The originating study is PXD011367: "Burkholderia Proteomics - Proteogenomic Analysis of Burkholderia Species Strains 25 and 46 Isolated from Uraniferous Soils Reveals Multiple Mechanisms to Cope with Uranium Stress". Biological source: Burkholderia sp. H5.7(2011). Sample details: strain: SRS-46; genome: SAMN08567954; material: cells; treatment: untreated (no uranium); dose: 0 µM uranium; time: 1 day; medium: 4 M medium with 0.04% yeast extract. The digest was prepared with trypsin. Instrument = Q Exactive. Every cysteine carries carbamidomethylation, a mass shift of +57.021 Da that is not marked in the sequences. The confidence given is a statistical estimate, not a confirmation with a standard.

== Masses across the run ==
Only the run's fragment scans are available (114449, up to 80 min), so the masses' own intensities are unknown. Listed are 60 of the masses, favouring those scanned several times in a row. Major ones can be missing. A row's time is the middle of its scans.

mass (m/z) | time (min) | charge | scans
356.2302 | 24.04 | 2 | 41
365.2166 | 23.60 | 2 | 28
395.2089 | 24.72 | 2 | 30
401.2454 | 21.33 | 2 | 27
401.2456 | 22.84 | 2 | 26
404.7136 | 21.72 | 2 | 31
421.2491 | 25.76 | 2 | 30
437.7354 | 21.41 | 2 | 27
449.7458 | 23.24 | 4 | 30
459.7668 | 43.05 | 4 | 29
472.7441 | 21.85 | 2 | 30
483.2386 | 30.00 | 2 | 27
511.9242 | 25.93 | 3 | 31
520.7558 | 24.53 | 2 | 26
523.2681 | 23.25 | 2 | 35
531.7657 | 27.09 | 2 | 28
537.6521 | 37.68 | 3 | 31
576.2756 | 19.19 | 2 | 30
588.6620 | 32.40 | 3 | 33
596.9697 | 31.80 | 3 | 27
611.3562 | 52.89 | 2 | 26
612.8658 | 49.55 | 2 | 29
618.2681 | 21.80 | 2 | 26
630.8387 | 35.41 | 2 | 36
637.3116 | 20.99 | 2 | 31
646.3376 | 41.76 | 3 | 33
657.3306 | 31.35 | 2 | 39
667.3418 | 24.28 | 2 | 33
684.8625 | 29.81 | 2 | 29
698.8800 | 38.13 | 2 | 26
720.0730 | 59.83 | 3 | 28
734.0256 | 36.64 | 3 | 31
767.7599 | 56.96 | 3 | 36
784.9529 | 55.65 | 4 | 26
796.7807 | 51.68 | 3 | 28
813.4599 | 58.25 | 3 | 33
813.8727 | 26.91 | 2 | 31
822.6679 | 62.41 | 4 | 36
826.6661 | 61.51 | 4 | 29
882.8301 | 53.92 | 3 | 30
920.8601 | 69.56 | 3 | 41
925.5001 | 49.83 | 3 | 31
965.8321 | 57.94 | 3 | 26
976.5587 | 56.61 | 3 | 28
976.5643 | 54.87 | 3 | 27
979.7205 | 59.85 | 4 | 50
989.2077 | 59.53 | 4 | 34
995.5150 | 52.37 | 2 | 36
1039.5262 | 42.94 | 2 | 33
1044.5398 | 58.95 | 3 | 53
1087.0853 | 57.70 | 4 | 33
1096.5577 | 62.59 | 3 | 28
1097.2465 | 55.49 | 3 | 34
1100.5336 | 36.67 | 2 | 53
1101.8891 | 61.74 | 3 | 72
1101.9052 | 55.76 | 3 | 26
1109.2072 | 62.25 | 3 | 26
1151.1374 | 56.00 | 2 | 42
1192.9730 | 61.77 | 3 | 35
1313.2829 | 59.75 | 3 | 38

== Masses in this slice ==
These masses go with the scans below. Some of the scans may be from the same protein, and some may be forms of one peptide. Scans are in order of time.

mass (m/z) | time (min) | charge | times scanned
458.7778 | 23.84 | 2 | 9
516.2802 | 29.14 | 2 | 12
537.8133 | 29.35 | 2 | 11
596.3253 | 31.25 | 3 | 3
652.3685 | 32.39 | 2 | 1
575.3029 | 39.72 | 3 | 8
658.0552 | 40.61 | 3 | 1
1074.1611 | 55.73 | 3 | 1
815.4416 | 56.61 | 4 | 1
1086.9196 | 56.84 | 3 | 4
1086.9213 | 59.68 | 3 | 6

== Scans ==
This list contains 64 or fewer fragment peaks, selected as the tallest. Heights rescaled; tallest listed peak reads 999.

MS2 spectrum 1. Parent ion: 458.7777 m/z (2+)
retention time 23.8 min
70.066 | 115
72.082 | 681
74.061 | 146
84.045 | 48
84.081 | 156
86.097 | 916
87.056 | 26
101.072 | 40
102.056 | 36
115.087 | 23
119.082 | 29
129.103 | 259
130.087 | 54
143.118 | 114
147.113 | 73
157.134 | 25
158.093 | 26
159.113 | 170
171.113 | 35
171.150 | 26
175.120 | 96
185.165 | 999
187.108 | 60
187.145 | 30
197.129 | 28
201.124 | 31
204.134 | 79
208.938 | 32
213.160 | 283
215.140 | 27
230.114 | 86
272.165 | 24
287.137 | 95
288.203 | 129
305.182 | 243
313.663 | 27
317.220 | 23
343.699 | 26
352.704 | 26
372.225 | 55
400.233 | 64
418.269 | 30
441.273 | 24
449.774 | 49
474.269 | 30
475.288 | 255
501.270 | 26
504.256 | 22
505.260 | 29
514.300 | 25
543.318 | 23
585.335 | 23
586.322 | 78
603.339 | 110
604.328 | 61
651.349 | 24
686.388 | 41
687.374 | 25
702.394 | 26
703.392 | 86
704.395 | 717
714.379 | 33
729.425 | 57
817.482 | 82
Fragment ions:
- 185.165: a(2)
- 86.097: imm L/I
- 704.395: y(7)
- 72.082: imm V
- 213.160: b(2)
- 129.103: y(1)-18
- 475.288: y(5)
- 305.182: y(3)
- 84.081: imm K-17
- 74.061: imm T
- 143.118: int GI-28
- 287.137: int TQG
- 230.114: int TQ
- 817.482: y(8)
- 204.134: y(2)
- 586.322: y(6)-17
- 147.113: y(1)
- 187.108: y(2)-17
- 130.087: y(1)-17
- 449.774: p-18^2
- 84.045: imm Q-17
- 686.388: y(7)-18
- 101.072: imm Q
- 171.113: int GI
- 201.124: y(4)-17^2
- 187.145: int IT-28
- 418.269: y(4)
- 197.129: int IT-18
- 215.140: int IT
- 343.699: y(7)-18^2
- 352.704: y(7)^2
- 687.374: y(7)-17
- 585.335: y(6)-18
Match: VITQGITGK, secure, 99%
From: Succinate--CoA ligase [ADP-forming] subunit alpha (sucD, A0A1R1JDN7, Burkholderia ubonensis)

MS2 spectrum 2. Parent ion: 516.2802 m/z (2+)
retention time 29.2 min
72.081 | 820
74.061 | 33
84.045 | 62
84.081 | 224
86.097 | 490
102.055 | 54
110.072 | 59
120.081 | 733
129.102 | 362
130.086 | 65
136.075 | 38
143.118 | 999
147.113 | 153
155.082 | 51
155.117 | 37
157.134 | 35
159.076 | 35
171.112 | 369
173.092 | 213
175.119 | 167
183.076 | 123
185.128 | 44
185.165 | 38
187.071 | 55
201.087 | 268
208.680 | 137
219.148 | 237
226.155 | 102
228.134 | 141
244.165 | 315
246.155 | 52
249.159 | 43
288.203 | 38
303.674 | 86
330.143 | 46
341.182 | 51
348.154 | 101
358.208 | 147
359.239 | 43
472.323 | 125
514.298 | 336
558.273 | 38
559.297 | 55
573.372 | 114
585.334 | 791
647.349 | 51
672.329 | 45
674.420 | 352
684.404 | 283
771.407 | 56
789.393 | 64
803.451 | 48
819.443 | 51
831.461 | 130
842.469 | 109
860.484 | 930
Fragment ions:
- 72.081: imm V
- 585.334: y(6)
- 120.081: imm F
- 129.102: y(1)-18
- 514.298: y(5)
- 244.165: y(2)
- 684.404: y(7)
- 201.087: b(2)
- 84.081: imm K-17
- 173.092: a(2)
- 147.113: y(1)
- 358.208: y(3)
- 183.076: b(2)-18
- 226.155: y(2)-18
- 348.154: b(3)
- 130.086: y(1)-17
- 84.045: imm E-18
- 102.055: a(1)
- 341.182: y(3)-17
- 330.143: b(3)-18
Match: EAFVAGVNPK, secure, 99%
From: Succinate--CoA ligase [ADP-forming] subunit alpha (sucD, A0A1R1JDN7, Burkholderia ubonensis)
Looks chimeric with: AVGETTIIAR [z=2] - b(2) 171.112, y(1) 175.119, b(3) 228.134, y(2) 246.155, y(3) 359.239, y(4) 472.323, y(5) 573.372, y(6) 674.420, y(8) 860.484

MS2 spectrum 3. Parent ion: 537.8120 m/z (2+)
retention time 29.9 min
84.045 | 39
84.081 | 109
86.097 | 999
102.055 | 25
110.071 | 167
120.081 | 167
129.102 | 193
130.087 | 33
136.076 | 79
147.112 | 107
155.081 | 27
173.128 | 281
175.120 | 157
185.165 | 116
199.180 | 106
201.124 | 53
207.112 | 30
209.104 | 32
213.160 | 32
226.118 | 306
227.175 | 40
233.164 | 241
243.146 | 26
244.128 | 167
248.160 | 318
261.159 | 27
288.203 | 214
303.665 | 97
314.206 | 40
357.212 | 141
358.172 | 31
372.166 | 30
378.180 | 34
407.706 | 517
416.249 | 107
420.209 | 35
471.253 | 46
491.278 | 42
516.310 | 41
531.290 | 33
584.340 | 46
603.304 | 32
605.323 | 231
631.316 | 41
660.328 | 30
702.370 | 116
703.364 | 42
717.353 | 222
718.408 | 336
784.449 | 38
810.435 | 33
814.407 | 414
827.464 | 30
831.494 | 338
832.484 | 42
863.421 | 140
Fragment ions:
- 86.097: imm L/I
- 831.494: y(7)
- 718.408: y(6)
- 248.160: y(2)
- 226.118: b(2)-18
- 605.323: y(5)
- 129.102: y(1)-18
- 244.128: b(2)
- 357.212: b(3)
- 84.081: imm K-17
- 416.249: y(7)^2
- 147.112: y(1)
- 199.180: int IL-28
- 584.340: b(5)
- 471.253: int INKD
- 491.278: y(4)
- 227.175: int IL
- 810.435: b(7)-17
- 130.087: y(1)-17
- 358.172: int NKD
- 827.464: b(7)
- 243.146: int NK
Match: [+43.0058]-SILINKDTK, probable, 85%
From: Succinate--CoA ligase [ADP-forming] subunit alpha (sucD, A0A1R1JDN7, Burkholderia ubonensis)

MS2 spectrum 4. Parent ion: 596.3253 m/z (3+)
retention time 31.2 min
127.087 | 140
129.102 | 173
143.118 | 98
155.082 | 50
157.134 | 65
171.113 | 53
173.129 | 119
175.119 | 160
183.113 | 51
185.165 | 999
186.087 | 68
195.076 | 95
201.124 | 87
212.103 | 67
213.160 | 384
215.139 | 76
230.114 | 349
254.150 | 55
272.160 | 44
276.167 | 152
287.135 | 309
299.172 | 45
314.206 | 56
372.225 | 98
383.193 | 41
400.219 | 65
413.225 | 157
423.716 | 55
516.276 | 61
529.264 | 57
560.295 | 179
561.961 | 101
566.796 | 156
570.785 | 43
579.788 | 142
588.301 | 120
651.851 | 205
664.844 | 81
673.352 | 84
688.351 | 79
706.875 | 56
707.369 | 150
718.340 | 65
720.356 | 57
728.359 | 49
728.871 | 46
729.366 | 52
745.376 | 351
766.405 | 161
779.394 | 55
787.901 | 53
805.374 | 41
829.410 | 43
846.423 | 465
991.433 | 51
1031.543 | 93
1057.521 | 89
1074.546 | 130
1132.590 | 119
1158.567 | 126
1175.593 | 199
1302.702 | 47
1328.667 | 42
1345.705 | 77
Compared with scan 1, the neutral mass is about 870.41 Da heavier. Recurring here: that scan's b(2). Shifted by that mass, divided by the ion's charge: scan 1's y(2) to 1074.546 (y(9) here), y(3) to 1175.593 (y(10) here), y(5) to 1345.705 (y(12) here), y(7)^2 to 787.901 (y(14)^2 here).
Fragment ions:
- 185.165: a(2)
- 846.423: y(7)
- 213.160: b(2)
- 745.376: y(6)
- 230.114: int TQ
- 287.135: int TQG
- 1175.593: y(10)
- 560.295: y(4)
- 175.119: y(1)
- 413.225: y(3)
- 276.167: y(2)
- 579.788: y(10)-17^2
- 1074.546: y(9)
- 1158.567: y(10)-17
- 588.301: y(10)^2
- 143.118: int GI-28
- 1057.521: y(9)-17
- 673.352: y(12)^2
- 664.844: y(12)-17^2
- 688.351: y(5)
- 1345.705: y(12)
- 215.139: int IT
- 186.087: int QG
- 212.103: int TQ-18
- 400.219: int ITQG
- 529.264: y(9)-17^2
- 314.206: b(3)
- 254.150: int GIT-18
- 779.394: y(14)-17^2
- 423.716: y(7)^2
- 787.901: y(14)^2
- 171.113: int GI
- 729.366: y(13)-17^2+i
- 728.871: y(13)-17^2
- 299.172: int QGI
- 272.160: int GIT
- 1328.667: y(12)-17
Match: VITQGITGK[+43.0058]TGQFHTR, probable, 85%
From: Succinate--CoA ligase [ADP-forming] subunit alpha (sucD, A0A1R1JDN7, Burkholderia ubonensis)

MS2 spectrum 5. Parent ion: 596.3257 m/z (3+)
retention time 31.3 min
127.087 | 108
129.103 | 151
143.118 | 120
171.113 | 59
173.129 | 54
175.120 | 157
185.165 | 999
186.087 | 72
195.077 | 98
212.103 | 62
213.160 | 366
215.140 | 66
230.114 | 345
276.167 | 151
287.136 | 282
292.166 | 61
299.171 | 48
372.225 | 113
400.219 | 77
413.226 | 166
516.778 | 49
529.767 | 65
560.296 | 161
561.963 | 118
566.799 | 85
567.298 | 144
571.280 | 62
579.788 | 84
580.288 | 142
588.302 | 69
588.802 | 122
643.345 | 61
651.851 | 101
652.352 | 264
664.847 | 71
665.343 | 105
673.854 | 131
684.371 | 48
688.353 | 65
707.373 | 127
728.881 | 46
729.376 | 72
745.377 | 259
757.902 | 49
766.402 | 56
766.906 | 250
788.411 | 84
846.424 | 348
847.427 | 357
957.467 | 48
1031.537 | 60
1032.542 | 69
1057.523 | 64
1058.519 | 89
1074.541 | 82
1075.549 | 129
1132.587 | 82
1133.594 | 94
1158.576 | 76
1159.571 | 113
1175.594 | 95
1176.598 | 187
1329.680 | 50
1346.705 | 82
Same precursor as scan 4 and at about the same time. A modification may sit on another residue here, which would move the fragments between the two sites. The peaks in common include that scan's y(1), y(2), y(3), y(4), y(5), y(6) and y(7).
Fragment ions:
- 847.427: y(7)+i
- 846.424: y(7)
- 287.136: int TQG
- 745.377: y(6)
- 413.226: y(3)
- 560.296: y(4)
- 175.120: y(1)
- 276.167: y(2)
- 707.373: y(13)-17^2
- 651.851: y(12)^2
- 1133.594: y(10)+i
- 566.799: y(10)^2
- 1132.587: y(10)
- 400.219: int ITQG
- 1032.542: y(9)+i
- 688.353: y(5)
- 1031.537: y(9)
- 766.402: y(14)^2
- 299.171: int QGI
Match: [+43.0058]-VITQGITGKTGQFHTR, uncertain, 60% or VITQGITGK[+43.0058]TGQFHTR, outside chance, 25%
Too few site-determining ions to place the modification firmly.
From: Succinate--CoA ligase [ADP-forming] subunit alpha (sucD, A0A1R1JDN7, Burkholderia ubonensis)

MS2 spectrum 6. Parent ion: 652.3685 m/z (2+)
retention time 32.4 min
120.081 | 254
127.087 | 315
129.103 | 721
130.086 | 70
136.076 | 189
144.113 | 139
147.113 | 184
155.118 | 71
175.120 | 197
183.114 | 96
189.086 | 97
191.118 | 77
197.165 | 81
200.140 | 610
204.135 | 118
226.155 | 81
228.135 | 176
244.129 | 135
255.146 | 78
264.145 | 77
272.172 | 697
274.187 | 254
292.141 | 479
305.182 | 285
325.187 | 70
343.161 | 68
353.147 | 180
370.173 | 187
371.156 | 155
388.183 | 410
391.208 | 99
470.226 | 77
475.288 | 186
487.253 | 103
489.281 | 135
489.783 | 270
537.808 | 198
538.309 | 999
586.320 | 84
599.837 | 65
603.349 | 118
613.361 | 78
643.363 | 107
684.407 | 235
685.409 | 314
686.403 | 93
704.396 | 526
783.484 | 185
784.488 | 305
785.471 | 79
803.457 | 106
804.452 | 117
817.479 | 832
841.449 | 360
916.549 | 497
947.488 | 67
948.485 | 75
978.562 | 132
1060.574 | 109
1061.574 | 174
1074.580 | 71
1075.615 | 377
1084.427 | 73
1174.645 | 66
Compared with scan 1, this peptide measures about 387.18 Da heavier. Recurring here: scan 1's y(1), y(2), y(3), y(5), y(7) and y(8).
Fragment ions:
- 817.479: y(8)
- 129.103: y(1)-18
- 704.396: y(7)
- 916.549: y(9)
- 388.183: b(3)
- 305.182: y(3)
- 370.173: b(3)-18
- 475.288: y(5)
- 147.113: y(1)
- 371.156: b(3)-17
- 204.135: y(2)
- 603.349: y(6)
- 643.363: p-18^2
- 487.253: b(4)
- 189.086: a(2)
- 586.320: y(6)-17
- 470.226: b(4)-17
- 130.086: y(1)-17
Match: DTK[+43.0058]VITQGITGK, probable, 90%
From: Succinate--CoA ligase [ADP-forming] subunit alpha (sucD, A0A1R1JDN7, Burkholderia ubonensis)

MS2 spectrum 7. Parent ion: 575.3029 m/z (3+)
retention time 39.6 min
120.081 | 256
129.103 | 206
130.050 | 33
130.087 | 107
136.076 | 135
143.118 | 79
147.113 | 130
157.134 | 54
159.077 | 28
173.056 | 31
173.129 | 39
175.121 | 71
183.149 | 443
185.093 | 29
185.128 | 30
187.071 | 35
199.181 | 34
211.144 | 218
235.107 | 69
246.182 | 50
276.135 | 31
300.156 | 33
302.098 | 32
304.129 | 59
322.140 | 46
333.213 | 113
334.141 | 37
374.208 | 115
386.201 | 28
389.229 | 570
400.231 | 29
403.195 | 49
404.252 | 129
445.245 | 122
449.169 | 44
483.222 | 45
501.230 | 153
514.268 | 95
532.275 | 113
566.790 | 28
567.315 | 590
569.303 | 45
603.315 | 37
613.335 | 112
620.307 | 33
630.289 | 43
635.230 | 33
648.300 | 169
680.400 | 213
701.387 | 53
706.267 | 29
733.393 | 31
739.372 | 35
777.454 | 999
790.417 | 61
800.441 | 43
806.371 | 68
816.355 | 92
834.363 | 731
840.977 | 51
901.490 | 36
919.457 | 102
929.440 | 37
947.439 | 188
Fragment ions:
- 777.454: y(7)
- 834.363: b(8)
- 567.315: y(5)
- 389.229: y(7)^2
- 183.149: int IP-28
- 120.081: imm F
- 211.144: int IP
- 680.400: y(6)
- 129.103: y(1)-18
- 947.439: b(9)
- 648.300: b(6)
- 501.230: b(5)
- 136.076: imm Y
- 147.113: y(1)
- 404.252: y(4)
- 445.245: int PIYA
- 374.208: int PIY
- 532.275: int PIYAS
- 333.213: y(3)
- 130.087: y(1)-17
- 919.457: a(9)
- 816.355: b(8)-18
- 235.107: int YA
- 806.371: a(8)
- 304.129: int YAS-18
- 246.182: y(2)
- 322.140: int YAS
- 569.303: p-18^3
- 483.222: b(5)-18
- 449.169: int GEDF
- 630.289: b(6)-18
- 334.141: int FEG
- 929.440: b(9)-18
- 187.071: int GE
- 300.156: int EGI
- 620.307: a(6)
- 302.098: int GED
- 185.093: b(4)-17^2
- 386.201: b(4)
- 159.077: int AS
Match: KAGEDFEGIPIYASVK, secure, 99%
From: Succinate--CoA ligase [ADP-forming] subunit alpha (sucD, A0A1R1JDN7, Burkholderia ubonensis)

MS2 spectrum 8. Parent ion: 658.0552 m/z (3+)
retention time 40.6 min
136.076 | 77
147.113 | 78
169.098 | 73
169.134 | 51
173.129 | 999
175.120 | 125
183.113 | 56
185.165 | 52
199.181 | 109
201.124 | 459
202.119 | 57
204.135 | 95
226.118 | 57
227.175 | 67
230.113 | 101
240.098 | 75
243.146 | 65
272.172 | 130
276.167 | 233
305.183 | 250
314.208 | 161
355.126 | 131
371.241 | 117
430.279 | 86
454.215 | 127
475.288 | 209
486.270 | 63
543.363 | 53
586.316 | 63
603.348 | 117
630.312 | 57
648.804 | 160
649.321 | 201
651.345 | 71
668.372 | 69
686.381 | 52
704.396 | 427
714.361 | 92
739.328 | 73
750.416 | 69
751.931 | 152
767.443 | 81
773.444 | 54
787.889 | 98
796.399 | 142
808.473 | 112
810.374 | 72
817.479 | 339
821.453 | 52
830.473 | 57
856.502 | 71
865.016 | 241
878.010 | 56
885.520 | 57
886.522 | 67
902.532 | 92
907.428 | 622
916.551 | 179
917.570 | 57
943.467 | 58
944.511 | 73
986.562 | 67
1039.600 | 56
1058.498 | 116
Compared with scan 6, the neutral mass is about 668.42 Da heavier. Recurring here: that scan's y(1), y(2), y(3), y(5), y(6), y(7), y(8) and y(9).
Fragment ions:
- 173.129: a(2)
- 201.124: b(2)
- 704.396: y(7)
- 817.479: y(8)
- 305.183: y(3)
- 475.288: y(5)
- 916.551: y(9)
- 314.208: b(3)
- 603.348: y(6)
- 199.181: int IL-28
- 230.113: int TQ
- 204.135: y(2)
- 147.113: y(1)
- 886.522: y(16)^2
- 227.175: int IL
- 243.146: int NK
- 586.316: y(6)-17
- 202.119: int TQ-28
- 183.113: b(2)-18
- 878.010: y(16)-17^2
- 773.444: y(14)^2
- 686.381: y(7)-18
Match: SILINKDTK[+43.0058]VITQGITGK, favoured, 65% or SILINK[+43.0058]DTKVITQGITGK, outside chance, 25%
Too few site-determining ions to place the modification firmly.
From: Succinate--CoA ligase [ADP-forming] subunit alpha (sucD, A0A1R1JDN7, Burkholderia ubonensis)

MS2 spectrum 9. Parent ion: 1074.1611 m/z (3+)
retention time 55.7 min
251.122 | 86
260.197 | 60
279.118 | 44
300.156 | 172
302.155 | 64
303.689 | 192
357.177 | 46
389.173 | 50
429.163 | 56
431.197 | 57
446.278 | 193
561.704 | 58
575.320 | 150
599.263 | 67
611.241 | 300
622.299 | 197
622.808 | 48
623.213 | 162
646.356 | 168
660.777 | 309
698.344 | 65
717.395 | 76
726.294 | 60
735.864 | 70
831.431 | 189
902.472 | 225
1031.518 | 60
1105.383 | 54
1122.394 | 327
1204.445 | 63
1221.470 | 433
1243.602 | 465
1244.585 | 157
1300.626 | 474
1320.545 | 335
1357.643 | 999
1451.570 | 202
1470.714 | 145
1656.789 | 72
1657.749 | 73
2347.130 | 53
Fragment ions:
- 1357.643: y(13)
- 1300.626: y(12)
- 1243.602: y(11)
- 1221.470: b(11)
- 1320.545: b(12)
- 1122.394: b(10)
- 902.472: y(8)
- 1451.570: b(13)
- 622.299: y(11)^2
- 446.278: y(3)
- 831.431: y(7)
- 300.156: int IGE
- 646.356: y(5)
- 623.213: b(5)
- 575.320: y(4)
- 1470.714: y(14)
- 251.122: a(2)
- 717.395: y(6)
- 1656.789: y(16)
- 735.864: y(14)^2
- 599.263: int PDTDAV
- 302.155: int MIG
- 1204.445: b(11)-17
- 1031.518: y(9)
- 260.197: y(2)
- 431.197: int MIGE
- 429.163: int DPDT
- 1105.383: b(10)-17
- 357.177: int GEIG
- 279.118: b(2)
Match: MFNDDPDTDAVVMIGEIGGPDEANAAEWIK, secure, 99%
From: Succinate--CoA ligase [ADP-forming] subunit alpha (sucD, A0A1R1JDN7, Burkholderia ubonensis)

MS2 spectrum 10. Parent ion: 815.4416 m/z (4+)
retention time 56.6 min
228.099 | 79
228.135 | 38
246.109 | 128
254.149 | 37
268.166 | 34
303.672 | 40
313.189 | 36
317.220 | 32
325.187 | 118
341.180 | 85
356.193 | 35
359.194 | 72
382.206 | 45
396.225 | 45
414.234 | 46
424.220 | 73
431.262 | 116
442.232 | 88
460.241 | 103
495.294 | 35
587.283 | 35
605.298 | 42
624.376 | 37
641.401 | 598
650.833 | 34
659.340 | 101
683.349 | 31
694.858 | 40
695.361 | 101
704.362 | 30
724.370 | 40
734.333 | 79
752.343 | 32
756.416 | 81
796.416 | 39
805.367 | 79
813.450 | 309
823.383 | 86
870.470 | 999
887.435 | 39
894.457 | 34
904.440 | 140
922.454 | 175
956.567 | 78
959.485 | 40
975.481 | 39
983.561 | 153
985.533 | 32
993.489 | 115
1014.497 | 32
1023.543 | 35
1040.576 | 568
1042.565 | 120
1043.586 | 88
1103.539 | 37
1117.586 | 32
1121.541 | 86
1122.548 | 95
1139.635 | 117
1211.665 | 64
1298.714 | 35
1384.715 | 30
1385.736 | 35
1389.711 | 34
Fragment ions:
- 870.470: y(9)
- 641.401: y(6)
- 1040.576: y(11)
- 813.450: y(8)
- 922.454: b(9)
- 983.561: y(10)
- 904.440: b(9)-18
- 246.109: b(3)
- 325.187: int PIN
- 1139.635: y(12)
- 431.262: y(4)
- 993.489: b(10)
- 460.241: b(5)
- 1122.548: b(11)+i
- 442.232: b(5)-18
- 823.383: b(8)
- 1121.541: b(11)
- 341.180: b(4)-18
- 756.416: y(7)
- 228.099: b(3)-18
- 734.333: b(7)-18
- 805.367: b(8)-18
- 359.194: b(4)
- 414.234: y(4)-17
- 382.206: int PING
- 605.298: b(6)-18
- 975.481: b(10)-18
- 796.416: y(8)-17
- 228.135: int IN
- 624.376: y(6)-17
- 1103.539: b(11)-18
- 313.189: int AQL
- 495.294: int PINGL
- 356.193: int GLGQ
- 1023.543: y(11)-17
- 894.457: a(9)
- 1389.711: b(14)-17
- 752.343: b(7)
- 317.220: y(3)
Match: SGTLTYEAVAQLTALGLGQSSAVGIGGDPINGLK, secure, 99%
From: Succinate--CoA ligase [ADP-forming] subunit alpha (sucD, A0A1R1JDN7, Burkholderia ubonensis)

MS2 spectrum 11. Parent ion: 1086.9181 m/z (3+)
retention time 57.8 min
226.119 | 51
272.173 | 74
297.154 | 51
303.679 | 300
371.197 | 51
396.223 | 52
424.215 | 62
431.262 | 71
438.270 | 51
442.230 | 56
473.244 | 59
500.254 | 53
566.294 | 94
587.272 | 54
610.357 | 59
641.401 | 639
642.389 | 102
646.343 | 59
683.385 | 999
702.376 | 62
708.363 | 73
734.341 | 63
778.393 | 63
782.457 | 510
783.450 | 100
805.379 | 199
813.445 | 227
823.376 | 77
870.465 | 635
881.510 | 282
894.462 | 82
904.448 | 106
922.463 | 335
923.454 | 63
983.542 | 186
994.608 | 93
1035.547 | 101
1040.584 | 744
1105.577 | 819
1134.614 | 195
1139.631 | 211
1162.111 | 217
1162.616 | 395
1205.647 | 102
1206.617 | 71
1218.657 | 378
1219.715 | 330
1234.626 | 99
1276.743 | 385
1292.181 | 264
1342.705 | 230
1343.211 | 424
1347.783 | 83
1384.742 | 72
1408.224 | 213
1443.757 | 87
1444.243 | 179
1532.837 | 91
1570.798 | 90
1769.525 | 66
Same neutral mass as scan 10, at another charge. Shared peaks include that scan's b(9), y(4), y(6), y(8), y(9), y(10), y(11) and y(12).
Fragment ions:
- 1040.584: y(11)
- 641.401: y(6)
- 870.465: y(9)
- 1218.657: y(26)^2
- 922.463: b(9)
- 813.445: y(8)
- 1139.631: y(12)
- 805.379: b(8)-18
- 983.542: y(10)
- 904.448: b(9)-18
- 1234.626: b(12)
- 823.376: b(8)
- 1384.742: y(15)
- 431.262: y(4)
- 734.341: b(7)-18
- 442.230: b(5)-18
Match: SGTLTYEAVAQLTALGLGQSSAVGIGGDPINGLK, probable, 90%
From: Succinate--CoA ligase [ADP-forming] subunit alpha (sucD, A0A1R1JDN7, Burkholderia ubonensis)

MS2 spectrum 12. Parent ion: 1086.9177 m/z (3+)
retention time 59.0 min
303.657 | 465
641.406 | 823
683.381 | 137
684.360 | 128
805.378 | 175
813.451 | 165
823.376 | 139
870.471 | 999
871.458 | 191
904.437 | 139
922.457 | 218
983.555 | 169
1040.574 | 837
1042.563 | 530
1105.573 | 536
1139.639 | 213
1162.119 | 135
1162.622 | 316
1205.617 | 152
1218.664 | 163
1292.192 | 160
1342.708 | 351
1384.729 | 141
Same precursor as scan 11. Recurring here: scan 11's y(6), y(8), y(9), y(10), y(11), y(12), y(15) and y(26)^2.
Fragment ions:
- 870.471: y(9)
- 1040.574: y(11)
- 641.406: y(6)
- 922.457: b(9)
- 1139.639: y(12)
- 805.378: b(8)-18
- 983.555: y(10)
- 813.451: y(8)
- 1218.664: y(26)^2
- 1384.729: y(15)
- 823.376: b(8)
- 904.437: b(9)-18
- 684.360: y(15)-17^2
Match: SGTLTYEAVAQLTALGLGQSSAVGIGGDPINGLK, probable, 90%
From: Succinate--CoA ligase [ADP-forming] subunit alpha (sucD, A0A1R1JDN7, Burkholderia ubonensis)

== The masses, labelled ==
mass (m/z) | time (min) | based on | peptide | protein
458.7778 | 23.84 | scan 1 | VITQGITGK | sucD
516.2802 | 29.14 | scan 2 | EAFVAGVNPK | sucD
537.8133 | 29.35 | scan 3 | [+43.0058]-SILINKDTK | sucD
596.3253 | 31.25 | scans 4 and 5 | VITQGITGK[+43.0058]TGQFHTR | sucD
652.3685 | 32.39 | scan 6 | DTK[+43.0058]VITQGITGK | sucD
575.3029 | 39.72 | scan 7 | KAGEDFEGIPIYASVK | sucD
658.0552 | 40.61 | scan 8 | SILINKDTK[+43.0058]VITQGITGK (site uncertain) | sucD
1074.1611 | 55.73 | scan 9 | MFNDDPDTDAVVMIGEIGGPDEANAAEWIK | sucD
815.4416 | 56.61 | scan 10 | SGTLTYEAVAQLTALGLGQSSAVGIGGDPINGLK | sucD
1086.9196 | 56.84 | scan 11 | SGTLTYEAVAQLTALGLGQSSAVGIGGDPINGLK | sucD
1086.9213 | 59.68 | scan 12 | SGTLTYEAVAQLTALGLGQSSAVGIGGDPINGLK | sucD

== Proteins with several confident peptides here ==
- Scans 1, 2, 3, 4, 5, 6, 7, 8, 9, 10, 11 and 12: 9 peptides of Succinate--CoA ligase [ADP-forming] subunit alpha (sucD, A0A1R1JDN7, Burkholderia ubonensis). These scans cover residues 2-26, 36-61, 159-192 and 199-228 of its 293 residues.